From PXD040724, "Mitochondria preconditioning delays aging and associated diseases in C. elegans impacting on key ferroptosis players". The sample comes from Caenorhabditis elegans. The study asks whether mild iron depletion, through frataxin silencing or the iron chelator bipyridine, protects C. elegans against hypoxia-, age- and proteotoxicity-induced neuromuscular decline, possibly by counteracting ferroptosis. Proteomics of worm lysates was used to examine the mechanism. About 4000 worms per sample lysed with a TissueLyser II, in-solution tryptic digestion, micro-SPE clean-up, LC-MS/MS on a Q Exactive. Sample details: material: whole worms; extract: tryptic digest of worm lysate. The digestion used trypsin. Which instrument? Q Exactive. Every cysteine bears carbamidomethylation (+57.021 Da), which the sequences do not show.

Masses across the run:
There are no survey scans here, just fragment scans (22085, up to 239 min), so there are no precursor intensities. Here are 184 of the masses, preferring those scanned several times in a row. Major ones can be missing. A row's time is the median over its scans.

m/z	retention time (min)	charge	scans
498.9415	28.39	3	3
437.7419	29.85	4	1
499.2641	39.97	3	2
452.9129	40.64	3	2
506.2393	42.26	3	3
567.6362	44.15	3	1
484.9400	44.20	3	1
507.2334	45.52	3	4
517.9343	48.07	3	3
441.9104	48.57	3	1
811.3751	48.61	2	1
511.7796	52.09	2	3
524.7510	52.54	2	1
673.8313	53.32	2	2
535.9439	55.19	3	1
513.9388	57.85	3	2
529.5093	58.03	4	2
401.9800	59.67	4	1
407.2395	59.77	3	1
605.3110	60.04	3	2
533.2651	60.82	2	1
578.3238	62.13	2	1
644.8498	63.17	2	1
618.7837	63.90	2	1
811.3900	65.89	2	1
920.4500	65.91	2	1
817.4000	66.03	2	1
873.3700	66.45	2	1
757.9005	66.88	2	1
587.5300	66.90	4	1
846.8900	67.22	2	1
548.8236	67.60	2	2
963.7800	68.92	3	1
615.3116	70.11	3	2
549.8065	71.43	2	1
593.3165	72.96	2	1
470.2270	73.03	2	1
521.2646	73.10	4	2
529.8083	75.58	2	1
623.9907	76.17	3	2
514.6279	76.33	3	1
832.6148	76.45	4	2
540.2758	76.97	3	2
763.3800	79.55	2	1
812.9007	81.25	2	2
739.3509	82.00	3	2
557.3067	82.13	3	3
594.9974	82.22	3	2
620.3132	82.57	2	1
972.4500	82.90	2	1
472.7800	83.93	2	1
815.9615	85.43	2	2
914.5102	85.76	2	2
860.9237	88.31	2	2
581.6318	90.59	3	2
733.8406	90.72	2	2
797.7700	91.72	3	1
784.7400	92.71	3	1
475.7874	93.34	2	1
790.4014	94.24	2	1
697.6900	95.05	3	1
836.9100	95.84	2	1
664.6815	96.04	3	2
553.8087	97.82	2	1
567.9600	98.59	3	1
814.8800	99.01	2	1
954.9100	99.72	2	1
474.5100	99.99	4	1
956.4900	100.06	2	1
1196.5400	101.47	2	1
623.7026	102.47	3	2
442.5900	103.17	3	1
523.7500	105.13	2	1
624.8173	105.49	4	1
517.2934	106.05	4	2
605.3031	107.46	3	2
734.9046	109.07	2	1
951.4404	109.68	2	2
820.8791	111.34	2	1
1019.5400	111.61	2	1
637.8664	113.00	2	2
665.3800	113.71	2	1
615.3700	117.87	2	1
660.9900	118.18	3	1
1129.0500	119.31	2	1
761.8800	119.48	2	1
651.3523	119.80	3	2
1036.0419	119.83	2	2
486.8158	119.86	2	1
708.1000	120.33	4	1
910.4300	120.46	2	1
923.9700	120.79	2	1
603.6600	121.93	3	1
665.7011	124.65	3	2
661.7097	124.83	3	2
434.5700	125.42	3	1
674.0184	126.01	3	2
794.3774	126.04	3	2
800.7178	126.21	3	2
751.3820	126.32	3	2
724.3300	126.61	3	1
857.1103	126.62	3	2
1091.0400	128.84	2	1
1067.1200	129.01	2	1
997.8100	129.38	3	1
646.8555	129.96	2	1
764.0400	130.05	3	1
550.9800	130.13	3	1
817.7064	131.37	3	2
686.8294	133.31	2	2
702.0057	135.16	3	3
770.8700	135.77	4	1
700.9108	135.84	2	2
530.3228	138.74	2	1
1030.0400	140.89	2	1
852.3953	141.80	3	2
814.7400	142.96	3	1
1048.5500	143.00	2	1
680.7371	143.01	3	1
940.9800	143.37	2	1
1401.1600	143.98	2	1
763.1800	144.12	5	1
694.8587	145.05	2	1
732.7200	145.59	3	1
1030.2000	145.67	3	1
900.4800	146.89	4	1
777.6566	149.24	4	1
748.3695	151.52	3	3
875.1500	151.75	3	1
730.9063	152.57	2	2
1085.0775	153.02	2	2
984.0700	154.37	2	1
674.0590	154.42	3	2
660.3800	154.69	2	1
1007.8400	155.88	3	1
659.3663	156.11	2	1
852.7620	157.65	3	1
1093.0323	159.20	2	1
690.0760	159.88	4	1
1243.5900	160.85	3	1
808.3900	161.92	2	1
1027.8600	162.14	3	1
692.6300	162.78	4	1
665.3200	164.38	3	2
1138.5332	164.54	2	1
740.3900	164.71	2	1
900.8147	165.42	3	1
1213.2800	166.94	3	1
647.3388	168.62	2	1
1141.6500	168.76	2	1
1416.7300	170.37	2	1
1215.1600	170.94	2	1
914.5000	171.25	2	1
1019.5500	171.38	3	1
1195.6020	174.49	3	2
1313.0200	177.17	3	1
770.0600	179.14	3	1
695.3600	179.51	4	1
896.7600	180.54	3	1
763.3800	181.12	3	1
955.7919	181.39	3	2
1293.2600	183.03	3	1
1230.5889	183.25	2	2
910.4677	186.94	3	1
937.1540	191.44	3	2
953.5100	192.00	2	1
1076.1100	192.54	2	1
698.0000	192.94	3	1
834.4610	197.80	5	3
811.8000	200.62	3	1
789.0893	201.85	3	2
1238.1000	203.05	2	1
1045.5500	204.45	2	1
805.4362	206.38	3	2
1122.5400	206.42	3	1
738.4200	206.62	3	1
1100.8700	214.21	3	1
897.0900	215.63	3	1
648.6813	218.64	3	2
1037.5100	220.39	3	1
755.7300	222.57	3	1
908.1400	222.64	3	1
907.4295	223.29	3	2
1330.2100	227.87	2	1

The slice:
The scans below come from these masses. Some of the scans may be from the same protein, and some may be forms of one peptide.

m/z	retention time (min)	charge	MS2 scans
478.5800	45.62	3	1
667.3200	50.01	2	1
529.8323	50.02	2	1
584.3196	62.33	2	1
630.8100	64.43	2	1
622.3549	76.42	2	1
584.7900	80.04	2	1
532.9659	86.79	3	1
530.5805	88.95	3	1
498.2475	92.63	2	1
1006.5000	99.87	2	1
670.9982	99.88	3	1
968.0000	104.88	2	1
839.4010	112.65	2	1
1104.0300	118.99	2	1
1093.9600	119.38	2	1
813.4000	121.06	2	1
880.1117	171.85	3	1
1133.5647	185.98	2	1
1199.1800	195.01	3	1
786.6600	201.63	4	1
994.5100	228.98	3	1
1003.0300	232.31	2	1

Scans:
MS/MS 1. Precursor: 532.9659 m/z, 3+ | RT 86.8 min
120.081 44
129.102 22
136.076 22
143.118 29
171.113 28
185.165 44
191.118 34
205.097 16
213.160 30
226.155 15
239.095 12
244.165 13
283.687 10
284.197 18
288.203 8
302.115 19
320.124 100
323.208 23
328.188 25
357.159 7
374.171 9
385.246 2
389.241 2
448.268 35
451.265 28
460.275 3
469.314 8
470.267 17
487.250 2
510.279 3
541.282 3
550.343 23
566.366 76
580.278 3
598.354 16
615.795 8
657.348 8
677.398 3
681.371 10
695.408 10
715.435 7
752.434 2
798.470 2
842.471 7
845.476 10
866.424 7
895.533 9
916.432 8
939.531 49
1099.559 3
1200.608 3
Suggested sequence: VAILTCPFEPPKPK, confident, 99%
Source protein: T-complex protein 1 subunit epsilon (cct-5, P47209)
Annotation: 244.165 y2 | 469.314 y4 | 566.366 y5 | 283.687 y5++ | 695.408 y6 | 842.471 y7 | 939.531 y8 | 470.267 y8++ | 1099.559 y9 | 1200.608 y10 | 657.348 y11++ | 171.113 b2 | 284.197 b3 | 129.102 y1-H2O | 226.155 y2-H2O | 677.398 y6-H2O | 541.282 y9-H2O++ | 143.118 a2 | 323.208 int PPK | 374.171 int PFE | 120.081 imm. F

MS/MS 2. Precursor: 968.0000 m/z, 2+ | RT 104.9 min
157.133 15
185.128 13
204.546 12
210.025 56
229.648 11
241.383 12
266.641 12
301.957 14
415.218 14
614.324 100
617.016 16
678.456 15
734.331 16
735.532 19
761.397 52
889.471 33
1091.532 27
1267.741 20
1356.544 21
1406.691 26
Suggested sequence: ALETLDSISDKFPVENR at M+1, probable, 90%
Source protein: T-complex protein 1 subunit epsilon (cct-5, P47209)
Annotation: 614.324 y5 | 761.397 y6 | 1091.532 y9 | 1406.691 y12 | 185.128 b2 | 415.218 b4 | 157.133 a2

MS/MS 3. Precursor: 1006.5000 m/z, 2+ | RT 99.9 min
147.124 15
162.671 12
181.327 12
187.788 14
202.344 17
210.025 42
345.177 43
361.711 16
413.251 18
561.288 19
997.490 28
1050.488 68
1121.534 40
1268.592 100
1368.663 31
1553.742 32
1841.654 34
Suggested sequence: SSLGIDAVFAGTNDMKEQK at M+1, probable, 90%
Source protein: T-complex protein 1 subunit epsilon (cct-5, P47209)
Annotation: 1050.488 y9 | 1121.534 y10 | 1268.592 y11 | 1553.742 y14 | 345.177 b4 | 997.490 precursor-NH3++

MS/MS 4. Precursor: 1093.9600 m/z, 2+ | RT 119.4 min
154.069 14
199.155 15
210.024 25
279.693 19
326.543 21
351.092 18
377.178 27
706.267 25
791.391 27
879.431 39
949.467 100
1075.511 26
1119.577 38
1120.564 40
Suggested sequence: DQSSCGSCWAVSAAETISDR, possible, 60%
Source protein: Peptidase C1A papain C-terminal domain-containing protein (cpr-9, Q20950), if the peptide is right
Annotation: 377.178 y3 | 791.391 y7 | 949.467 y9 | 1119.577 y11

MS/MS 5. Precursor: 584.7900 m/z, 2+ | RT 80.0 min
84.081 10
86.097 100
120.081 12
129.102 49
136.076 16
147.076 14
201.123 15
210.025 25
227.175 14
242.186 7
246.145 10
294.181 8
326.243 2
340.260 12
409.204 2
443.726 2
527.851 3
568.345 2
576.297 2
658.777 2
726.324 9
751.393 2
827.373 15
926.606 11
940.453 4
Suggested sequence: LDITSTEDFK, confident, 99%
Source protein: T-complex protein 1 subunit epsilon (cct-5, P47209)
Annotation: 294.181 y2 | 409.204 y3 | 726.324 y6 | 827.373 y7 | 940.453 y8 | 129.102 y1-H2O | 201.123 a2 | 84.081 imm. K-NH3 | 86.097 imm. L/I | 120.081 imm. F

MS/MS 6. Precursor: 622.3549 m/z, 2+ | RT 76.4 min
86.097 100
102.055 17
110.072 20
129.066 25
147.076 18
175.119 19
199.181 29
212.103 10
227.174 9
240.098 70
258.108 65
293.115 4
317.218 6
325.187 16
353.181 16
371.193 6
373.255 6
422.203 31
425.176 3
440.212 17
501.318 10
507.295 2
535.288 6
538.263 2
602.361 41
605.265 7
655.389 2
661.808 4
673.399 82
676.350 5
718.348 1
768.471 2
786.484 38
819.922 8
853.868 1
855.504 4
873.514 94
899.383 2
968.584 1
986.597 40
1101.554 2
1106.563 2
Suggested sequence: EQISLATQVVR, confident, 99%
Source protein: T-complex protein 1 subunit epsilon (cct-5, P47209)
Annotation: 175.119 y1 | 373.255 y3 | 501.318 y4 | 602.361 y5 | 673.399 y6 | 786.484 y7 | 873.514 y8 | 986.597 y9 | 258.108 b2 | 371.193 b3 | 655.389 y6-H2O | 768.471 y7-H2O | 855.504 y8-H2O | 968.584 y9-H2O | 240.098 b2-H2O | 353.181 b3-H2O | 440.212 b4-H2O | 102.055 a1 | 86.097 imm. L/I

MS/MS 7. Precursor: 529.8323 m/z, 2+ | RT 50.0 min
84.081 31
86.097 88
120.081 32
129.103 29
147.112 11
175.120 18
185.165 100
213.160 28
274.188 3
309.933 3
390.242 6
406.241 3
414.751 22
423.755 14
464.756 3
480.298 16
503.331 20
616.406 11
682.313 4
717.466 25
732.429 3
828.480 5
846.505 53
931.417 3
Suggested sequence: VIETLLSKR, confident, 99%
Source protein: T-complex protein 1 subunit epsilon (cct-5, P47209)
Annotation: 175.120 y1 | 390.242 y3 | 503.331 y4 | 616.406 y5 | 717.466 y6 | 846.505 y7 | 423.755 y7++ | 480.298 y8++ | 213.160 b2 | 414.751 y7-H2O++ | 185.165 a2 | 84.081 imm. K-NH3 | 86.097 imm. L/I

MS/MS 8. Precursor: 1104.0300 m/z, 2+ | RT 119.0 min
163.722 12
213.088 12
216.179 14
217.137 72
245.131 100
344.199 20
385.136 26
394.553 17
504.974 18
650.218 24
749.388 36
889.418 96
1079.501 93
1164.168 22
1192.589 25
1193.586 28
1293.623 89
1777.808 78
Suggested sequence: MLVSPDGDVTITNDGATIMEK, probable, 90%
Source protein: T-complex protein 1 subunit epsilon (cct-5, P47209)
Annotation: 749.388 y7 | 1079.501 y10 | 1192.589 y11 | 1293.623 y12 | 245.131 b2 | 344.199 b3 | 217.137 a2 | 213.088 int PD | 385.136 int PDGD | 1193.586 y11 isotope

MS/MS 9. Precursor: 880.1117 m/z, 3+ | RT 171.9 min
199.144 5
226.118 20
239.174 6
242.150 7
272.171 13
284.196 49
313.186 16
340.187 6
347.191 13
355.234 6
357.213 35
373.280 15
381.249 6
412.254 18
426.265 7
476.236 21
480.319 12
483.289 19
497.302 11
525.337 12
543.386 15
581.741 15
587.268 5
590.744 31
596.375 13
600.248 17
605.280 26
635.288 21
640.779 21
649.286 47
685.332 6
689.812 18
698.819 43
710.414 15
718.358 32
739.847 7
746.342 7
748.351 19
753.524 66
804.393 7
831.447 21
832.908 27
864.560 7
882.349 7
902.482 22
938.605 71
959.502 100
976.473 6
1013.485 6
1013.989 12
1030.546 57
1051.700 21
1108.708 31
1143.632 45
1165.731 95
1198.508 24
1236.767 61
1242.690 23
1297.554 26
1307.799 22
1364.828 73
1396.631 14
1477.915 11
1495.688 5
Suggested sequence: SQDHEIGDGTTGVVVLAGALLEEAEK, confident, 99%
Source protein: T-complex protein 1 subunit epsilon (cct-5, P47209)
Annotation: 347.191 y3 | 476.236 y4 | 605.280 y5 | 718.358 y6 | 831.447 y7 | 902.482 y8 | 959.502 y9 | 1030.546 y10 | 1143.632 y11 | 1242.690 y12 | 882.349 b8 | 1198.508 b12 | 1297.554 b13 | 649.286 b13++ | 1396.631 b14 | 698.819 b14++ | 1495.688 b15 | 748.351 b15++ | 587.268 y5-H2O | 590.744 b12-H2O++ | 640.779 b13-NH3++ | 689.812 b14-H2O++ | 739.847 b15-NH3++ | 199.144 int VV | 242.150 int LAG | 313.186 int LAGA | 355.234 int GVVV | 357.213 int TGVV
Probably co-isolated: VALLGAAGGIGQPLGLLLK, 2+, precursor 881.05. Ions: 284.196 b3 | 373.280 y3 | 525.337 b6 | 543.386 y5 | 596.375 b7 | 710.414 b9 | 753.524 y7 | 938.605 y9 | 1108.708 y11 | 1165.731 y12 | 1236.767 y13 | 1307.799 y14 | 1364.828 y15 | 1477.915 y16

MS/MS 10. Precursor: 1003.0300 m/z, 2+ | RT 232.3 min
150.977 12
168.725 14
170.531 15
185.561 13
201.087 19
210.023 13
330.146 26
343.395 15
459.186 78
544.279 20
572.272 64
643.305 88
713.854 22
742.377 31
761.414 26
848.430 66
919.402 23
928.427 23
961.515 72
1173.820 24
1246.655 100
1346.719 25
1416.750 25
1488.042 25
Suggested sequence: QFAEIAVDAVLSVADIESK, probable, 90%
Source protein: T-complex protein 1 subunit epsilon (cct-5, P47209)
Annotation: 848.430 y8 | 961.515 y9 | 1246.655 y12 | 1416.750 y14 | 330.146 b3-NH3 | 459.186 b4-NH3 | 572.272 b5-NH3 | 643.305 b6-NH3 | 742.377 b7-NH3 | 928.427 b9-NH3 | 201.087 int AE

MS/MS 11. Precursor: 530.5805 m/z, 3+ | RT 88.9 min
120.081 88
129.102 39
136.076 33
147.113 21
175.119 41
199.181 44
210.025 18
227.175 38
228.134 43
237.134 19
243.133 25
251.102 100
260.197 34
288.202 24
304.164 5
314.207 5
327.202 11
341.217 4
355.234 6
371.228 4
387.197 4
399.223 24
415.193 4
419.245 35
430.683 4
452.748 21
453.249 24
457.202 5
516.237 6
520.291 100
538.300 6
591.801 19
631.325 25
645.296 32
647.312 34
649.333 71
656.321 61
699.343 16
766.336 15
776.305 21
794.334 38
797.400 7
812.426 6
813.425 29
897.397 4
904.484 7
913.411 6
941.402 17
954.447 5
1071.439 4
Suggested sequence: DYERETFETMIR, confident, 99%
Source protein: T-complex protein 1 subunit epsilon (cct-5, P47209)
Annotation: 175.119 y1 | 288.202 y2 | 419.245 y3 | 520.291 y4 | 649.333 y5 | 591.801 y9++ | 656.321 y10++ | 794.334 b6 | 941.402 b7 | 631.325 y5-H2O | 647.312 y10-H2O++ | 251.102 a2 | 766.336 a6 | 913.411 a7 | 387.197 int RET | 415.193 int ERE | 120.081 imm. F | 136.076 imm. Y

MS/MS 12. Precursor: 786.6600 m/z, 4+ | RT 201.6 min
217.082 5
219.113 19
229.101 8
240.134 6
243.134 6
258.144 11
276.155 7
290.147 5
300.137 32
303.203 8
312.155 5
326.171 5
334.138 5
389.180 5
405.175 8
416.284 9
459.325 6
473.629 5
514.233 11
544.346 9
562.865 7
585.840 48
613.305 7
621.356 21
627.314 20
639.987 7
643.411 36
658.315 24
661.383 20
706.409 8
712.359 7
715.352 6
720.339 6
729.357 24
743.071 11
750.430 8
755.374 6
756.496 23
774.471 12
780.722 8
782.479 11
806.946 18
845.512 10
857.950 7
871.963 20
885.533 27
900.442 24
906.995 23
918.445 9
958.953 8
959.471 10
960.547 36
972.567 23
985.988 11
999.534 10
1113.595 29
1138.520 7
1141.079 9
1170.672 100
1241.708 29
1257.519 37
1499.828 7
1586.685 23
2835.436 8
Suggested sequence: AFADALESIPMALAEN(+0.98)SGLAPIDALSDLKAK, unlikely, 25%; AFADALESIPMALAENSGLAPIDALSDLKAK at M+1, unlikely, 5%
Either deamidation, or the instrument picked a heavier isotope.
Source protein: T-complex protein 1 subunit epsilon (cct-5, P47209), if the peptide is right
Annotation (top candidate): 459.325 y4 | 661.383 y6 | 774.471 y7 | 845.512 y8 | 960.547 y9 | 1170.672 y11 | 585.840 y11++ | 1241.708 y12 | 621.356 y12++ | 706.409 y14++ | 871.963 y17++ | 999.534 y20++ | 1113.595 y22++ | 219.113 b2 | 290.147 b3 | 405.175 b4 | 918.445 b9 | 900.442 b9-H2O | 217.082 int ES | 229.101 int PM | 240.134 int SGL-H2O | 243.134 int LE | 258.144 int SGL | 300.137 int PMA | 326.171 int PID | 334.138 int FAD | 613.305 int PMALAE

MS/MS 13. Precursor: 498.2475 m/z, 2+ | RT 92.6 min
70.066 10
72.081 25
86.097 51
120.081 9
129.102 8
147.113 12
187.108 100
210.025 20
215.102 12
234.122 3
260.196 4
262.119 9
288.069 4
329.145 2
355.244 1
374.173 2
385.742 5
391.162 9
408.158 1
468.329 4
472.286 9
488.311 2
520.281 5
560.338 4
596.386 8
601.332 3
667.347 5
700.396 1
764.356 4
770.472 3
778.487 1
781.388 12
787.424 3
Suggested sequence: DVNFEMIK, confident, 99%
Source protein: T-complex protein 1 subunit epsilon (cct-5, P47209)
Annotation: 147.113 y1 | 260.196 y2 | 520.281 y4 | 667.347 y5 | 781.388 y6 | 215.102 b2 | 329.145 b3 | 129.102 y1-H2O | 764.356 y6-NH3 | 187.108 a2 | 234.122 int NF-CO | 262.119 int NF | 374.173 int EMI | 391.162 int NFE | 408.158 int FEM | 72.081 imm. V | 86.097 imm. L/I | 120.081 imm. F

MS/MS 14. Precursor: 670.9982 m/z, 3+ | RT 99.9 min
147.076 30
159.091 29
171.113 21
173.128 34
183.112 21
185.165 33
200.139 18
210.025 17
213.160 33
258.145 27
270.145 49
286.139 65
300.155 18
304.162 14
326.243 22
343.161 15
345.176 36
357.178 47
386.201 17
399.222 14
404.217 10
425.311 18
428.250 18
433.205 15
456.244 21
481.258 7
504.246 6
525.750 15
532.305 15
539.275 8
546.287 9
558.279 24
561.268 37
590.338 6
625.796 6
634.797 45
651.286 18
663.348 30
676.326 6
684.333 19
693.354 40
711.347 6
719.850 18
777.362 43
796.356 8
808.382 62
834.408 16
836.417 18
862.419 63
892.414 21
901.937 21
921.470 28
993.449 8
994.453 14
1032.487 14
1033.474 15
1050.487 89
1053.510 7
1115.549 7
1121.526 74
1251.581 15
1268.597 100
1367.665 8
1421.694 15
Suggested sequence: SSLGIDAVFAGTNDMKEQK, confident, 99%
Source protein: T-complex protein 1 subunit epsilon (cct-5, P47209)
Annotation: 404.217 y3 | 532.305 y4 | 663.348 y5 | 892.414 y7 | 993.449 y8 | 1050.487 y9 | 525.750 y9++ | 1121.526 y10 | 561.268 y10++ | 1268.597 y11 | 634.797 y11++ | 1367.665 y12 | 684.333 y12++ | 719.850 y13++ | 777.362 y14++ | 862.419 y16++ | 345.176 b4 | 258.145 y2-NH3 | 386.201 y3-H2O | 1032.487 y9-H2O | 1033.474 y9-NH3 | 1251.581 y11-NH3 | 625.796 y11-H2O++ | 1421.694 y13-NH3 | 711.347 y13-NH3++ | 270.145 b3-H2O | 147.076 a2 | 171.113 int LG | 286.139 int GID | 300.155 int IDA | 357.178 int GIDA | 399.222 int LGID | 433.205 int DAVF

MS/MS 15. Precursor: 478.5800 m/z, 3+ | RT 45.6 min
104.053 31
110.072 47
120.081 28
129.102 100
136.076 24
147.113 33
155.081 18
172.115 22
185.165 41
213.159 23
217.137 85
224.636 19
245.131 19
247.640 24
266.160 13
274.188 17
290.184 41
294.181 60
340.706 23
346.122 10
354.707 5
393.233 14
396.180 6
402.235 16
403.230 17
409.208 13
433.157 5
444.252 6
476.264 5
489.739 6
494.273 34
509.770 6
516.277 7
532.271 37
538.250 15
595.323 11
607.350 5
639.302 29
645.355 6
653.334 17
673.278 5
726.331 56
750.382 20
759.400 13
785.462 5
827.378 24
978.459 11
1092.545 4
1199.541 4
Relative to scan 5, this peptide measures about 265.15 Da heavier. The peaks in common include scan 5's y2, y3, y6 and y7.
Suggested sequence: HKLDITSTEDFK, confident, 99%
Source protein: T-complex protein 1 subunit epsilon (cct-5, P47209)
Annotation: 147.113 y1 | 294.181 y2 | 409.208 y3 | 538.250 y4 | 639.302 y5 | 726.331 y6 | 827.378 y7 | 266.160 b2 | 494.273 b4 | 247.640 b4++ | 607.350 b5 | 354.707 b6++ | 129.102 y1-H2O | 476.264 b4-H2O | 346.122 int TED | 433.157 int STED | 110.072 imm. H | 120.081 imm. F
Probably co-isolated: EATDMKNIEEVR, 3+, precursor 478.90. Ions: 274.188 y2 | 403.230 y3 | 532.271 y4 | 645.355 y5 | 759.400 y6

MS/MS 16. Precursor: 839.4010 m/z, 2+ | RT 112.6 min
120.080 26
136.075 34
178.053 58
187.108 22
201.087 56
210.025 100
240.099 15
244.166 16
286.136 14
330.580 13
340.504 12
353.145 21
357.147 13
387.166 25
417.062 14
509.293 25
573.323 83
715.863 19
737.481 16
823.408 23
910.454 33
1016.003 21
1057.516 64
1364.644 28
Suggested sequence: AELGSYFSSYPDTIK, probable, 90%
Source protein: Peptidase C1A papain C-terminal domain-containing protein (cpr-9, Q20950)
Annotation: 573.323 y5 | 823.408 y7 | 910.454 y8 | 1057.516 y9 | 1364.644 y12 | 201.087 b2 | 120.080 imm. F | 136.075 imm. Y

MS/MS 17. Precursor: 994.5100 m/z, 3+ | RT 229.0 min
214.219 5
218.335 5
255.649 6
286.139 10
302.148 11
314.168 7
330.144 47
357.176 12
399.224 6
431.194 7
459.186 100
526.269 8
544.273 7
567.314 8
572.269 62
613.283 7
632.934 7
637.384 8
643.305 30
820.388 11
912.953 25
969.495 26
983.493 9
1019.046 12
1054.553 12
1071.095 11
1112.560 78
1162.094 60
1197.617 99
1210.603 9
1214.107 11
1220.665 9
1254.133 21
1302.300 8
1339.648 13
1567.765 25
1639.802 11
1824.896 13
Suggested sequence: QFAEIAVDAVLSVADIESKDVNFEMIK, probable, 90%
Source protein: T-complex protein 1 subunit epsilon (cct-5, P47209)
Annotation: 1210.603 y10 | 1339.648 y11 | 1567.765 y13 | 1824.896 y16 | 912.953 y16++ | 969.495 y17++ | 1054.553 y19++ | 330.144 b3-NH3 | 459.186 b4-NH3 | 572.269 b5-NH3 | 643.305 b6-NH3 | 286.139 int AVD | 314.168 int AEI | 357.176 int AVDA | 399.224 int IAVD

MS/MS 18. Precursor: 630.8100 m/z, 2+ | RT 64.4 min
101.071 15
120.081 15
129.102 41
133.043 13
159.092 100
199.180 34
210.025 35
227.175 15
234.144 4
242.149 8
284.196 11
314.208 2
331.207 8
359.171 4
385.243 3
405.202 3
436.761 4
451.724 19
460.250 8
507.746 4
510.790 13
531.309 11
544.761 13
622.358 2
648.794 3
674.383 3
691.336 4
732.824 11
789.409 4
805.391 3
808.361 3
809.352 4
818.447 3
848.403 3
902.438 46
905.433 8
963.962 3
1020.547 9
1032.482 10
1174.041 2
Suggested sequence: TAWPNCPSISK, probable, 90%
Source protein: Peptidase C1A papain C-terminal domain-containing protein (cpr-9, Q20950)
Annotation: 234.144 y2 | 531.309 y5 | 691.336 y6 | 805.391 y7 | 902.438 y8 | 451.724 y8++ | 544.761 y9++ | 359.171 b3 | 129.102 y1-H2O | 133.043 imm. C(cam) | 159.092 imm. W

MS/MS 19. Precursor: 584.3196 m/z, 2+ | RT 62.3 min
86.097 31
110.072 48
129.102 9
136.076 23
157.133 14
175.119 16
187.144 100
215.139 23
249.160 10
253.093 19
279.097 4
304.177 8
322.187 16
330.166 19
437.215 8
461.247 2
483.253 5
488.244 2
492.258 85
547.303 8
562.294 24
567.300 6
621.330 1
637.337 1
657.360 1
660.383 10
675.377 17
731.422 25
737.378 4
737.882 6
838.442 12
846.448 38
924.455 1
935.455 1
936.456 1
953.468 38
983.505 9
Suggested sequence: ALHDALCVIR, confident, 99%
Source protein: T-complex protein 1 subunit epsilon (cct-5, P47209)
Annotation: 175.119 y1 | 547.303 y4 | 660.383 y5 | 731.422 y6 | 846.448 y7 | 983.505 y8 | 492.258 y8++ | 322.187 b3 | 437.215 b4 | 621.330 b6 | 483.253 y8-H2O++ | 304.177 b3-H2O | 157.133 a2 | 253.093 int HD | 86.097 imm. L/I | 110.072 imm. H
Probably co-isolated: TIDYLTQTGR, 2+, precursor 584.30. Ions: 215.139 b2 | 330.166 b3 | 461.247 y4 | 562.294 y5 | 675.377 y6 | 838.442 y7 | 953.468 y8

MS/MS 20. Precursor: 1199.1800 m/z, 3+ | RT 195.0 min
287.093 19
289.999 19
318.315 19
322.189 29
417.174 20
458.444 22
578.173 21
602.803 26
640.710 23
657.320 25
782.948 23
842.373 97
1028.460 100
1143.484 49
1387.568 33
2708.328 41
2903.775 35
Suggested sequence: MLGWGVDNGTPYWLCANSWN(+0.98)EDWGENGYFR, unlikely, 35%; MLGWGVDN(+0.98)GTPYWLCANSWNEDWGENGYFR, unlikely, 15%; MLGWGVDNGTPYWLCANSWNEDWGENGYFR at M+1, unlikely, 10%
Either deamidation, or the instrument picked a heavier isotope.
Source protein: Peptidase C1A papain C-terminal domain-containing protein (cpr-9, Q20950), if the peptide is right
Annotation (top candidate): 322.189 y2 | 842.373 y7 | 1028.460 y8 | 1143.484 y9 | 1387.568 y11

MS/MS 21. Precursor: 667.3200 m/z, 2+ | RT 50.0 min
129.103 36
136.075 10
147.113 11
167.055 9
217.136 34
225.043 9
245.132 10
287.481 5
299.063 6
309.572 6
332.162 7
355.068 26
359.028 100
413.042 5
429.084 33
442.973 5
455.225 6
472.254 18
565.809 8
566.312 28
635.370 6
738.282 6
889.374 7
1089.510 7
Suggested sequence: MLSIEQCPNNK, probable, 90%
Source protein: T-complex protein 1 subunit epsilon (cct-5, P47209)
Annotation: 147.113 y1 | 472.254 y4 | 889.374 y7 | 1089.510 y9 | 245.132 b2 | 332.162 b3 | 129.103 y1-H2O | 455.225 y4-NH3 | 217.136 a2

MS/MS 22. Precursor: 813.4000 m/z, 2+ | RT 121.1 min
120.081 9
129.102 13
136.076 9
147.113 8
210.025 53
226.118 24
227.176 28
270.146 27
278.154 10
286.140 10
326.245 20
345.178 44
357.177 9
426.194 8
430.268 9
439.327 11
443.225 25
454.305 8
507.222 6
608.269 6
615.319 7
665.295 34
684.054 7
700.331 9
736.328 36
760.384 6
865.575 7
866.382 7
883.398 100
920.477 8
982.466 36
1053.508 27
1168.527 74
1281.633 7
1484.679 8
Relative to scan 14, the neutral mass is about 385.19 Da lighter. Recurring here: scan 14's b4. Moved by the same mass: scan 14's y4 to 147.113 (y1 here), y5 to 278.154 (y2 here), y7 to 507.222 (y4 here), y8 to 608.269 (y5 here), y9 to 665.295 (y6 here).
Suggested sequence: SSLGIDAVFAGTNDMK, confident, 99%
Source protein: T-complex protein 1 subunit epsilon (cct-5, P47209)
Annotation: 147.113 y1 | 278.154 y2 | 507.222 y4 | 608.269 y5 | 665.295 y6 | 736.328 y7 | 883.398 y8 | 982.466 y9 | 1053.508 y10 | 1168.527 y11 | 1281.633 y12 | 345.178 b4 | 129.102 y1-H2O | 866.382 y8-NH3 | 270.146 b3-H2O | 286.140 int GID | 357.177 int GIDA | 120.081 imm. F

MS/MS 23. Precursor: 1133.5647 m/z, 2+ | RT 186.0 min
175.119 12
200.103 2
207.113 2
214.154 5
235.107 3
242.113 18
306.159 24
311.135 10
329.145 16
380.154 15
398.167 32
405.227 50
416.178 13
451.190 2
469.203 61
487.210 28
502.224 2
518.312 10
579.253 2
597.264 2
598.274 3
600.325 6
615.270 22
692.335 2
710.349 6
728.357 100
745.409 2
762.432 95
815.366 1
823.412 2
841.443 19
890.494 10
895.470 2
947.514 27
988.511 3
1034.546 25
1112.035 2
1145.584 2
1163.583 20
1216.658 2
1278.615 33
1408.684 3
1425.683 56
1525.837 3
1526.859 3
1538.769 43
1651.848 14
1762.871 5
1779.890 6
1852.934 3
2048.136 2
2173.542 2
Suggested sequence: (+42.01)-AQSSAQLLFDESGQPFIVMR, confident, 99%
Source protein: T-complex protein 1 subunit epsilon (cct-5, P47209)
Annotation: 175.119 y1 | 306.159 y2 | 405.227 y3 | 518.312 y4 | 762.432 y6 | 890.494 y7 | 947.514 y8 | 1034.546 y9 | 1163.583 y10 | 1278.615 y11 | 1425.683 y12 | 1538.769 y13 | 1651.848 y14 | 242.113 b2 | 329.145 b3 | 416.178 b4 | 487.210 b5 | 615.270 b6 | 728.357 b7 | 841.443 b8 | 988.511 b9 | 745.409 y6-NH3 | 1145.584 y10-H2O | 1762.871 y15-NH3 | 311.135 b3-H2O | 398.167 b4-H2O | 469.203 b5-H2O | 597.264 b6-H2O | 710.349 b7-H2O | 200.103 int AQ

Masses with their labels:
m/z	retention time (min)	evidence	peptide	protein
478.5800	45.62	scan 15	HKLDITSTEDFK	cct-5
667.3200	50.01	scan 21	MLSIEQCPNNK	cct-5
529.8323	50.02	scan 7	VIETLLSKR	cct-5
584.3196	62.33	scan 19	ALHDALCVIR	cct-5
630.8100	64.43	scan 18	TAWPNCPSISK	cpr-9
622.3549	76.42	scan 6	EQISLATQVVR	cct-5
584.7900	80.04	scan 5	LDITSTEDFK	cct-5
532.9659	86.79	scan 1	VAILTCPFEPPKPK	cct-5
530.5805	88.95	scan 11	DYERETFETMIR	cct-5
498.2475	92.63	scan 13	DVNFEMIK	cct-5
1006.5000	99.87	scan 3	SSLGIDAVFAGTNDMKEQK at M+1	cct-5
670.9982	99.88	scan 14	SSLGIDAVFAGTNDMKEQK	cct-5
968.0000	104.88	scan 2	ALETLDSISDKFPVENR at M+1	cct-5
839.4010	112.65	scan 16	AELGSYFSSYPDTIK	cpr-9
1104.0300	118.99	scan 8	MLVSPDGDVTITNDGATIMEK	cct-5
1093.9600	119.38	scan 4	DQSSCGSCWAVSAAETISDR (uncertain)	cpr-9, if the peptide is right
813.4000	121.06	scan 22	SSLGIDAVFAGTNDMK	cct-5
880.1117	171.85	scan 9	SQDHEIGDGTTGVVVLAGALLEEAEK	cct-5
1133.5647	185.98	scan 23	(+42.01)-AQSSAQLLFDESGQPFIVMR	cct-5
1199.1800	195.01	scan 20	MLGWGVDNGTPYWLCANSWN(+0.98)EDWGENGYFR (only a guess)	cpr-9, if the peptide is right
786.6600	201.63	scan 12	AFADALESIPMALAEN(+0.98)SGLAPIDALSDLKAK (only a guess)	cct-5, if the peptide is right
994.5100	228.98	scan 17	QFAEIAVDAVLSVADIESKDVNFEMIK	cct-5
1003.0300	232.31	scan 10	QFAEIAVDAVLSVADIESK	cct-5

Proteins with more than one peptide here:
- Scans 1, 2, 3, 5, 6, 7, 8, 9, 10, 11, 13, 14, 15, 17, 19, 21, 22 and 23: 17 peptides of T-complex protein 1 subunit epsilon (cct-5, P47209). These scans cover residues 2-21, 61-81, 98-123, 145-161, 183-209, 247-260, 263-274, 278-289, 370-380, 400-409 and 486-524 of its 542 residues. Scan 12 may belong here too.
- Scans 16 and 18: 2 peptides of Peptidase C1A papain C-terminal domain-containing protein (cpr-9, Q20950). These scans cover residues 53-67 and 105-115 of its 351 residues. Scans 4 and 20 may belong here too.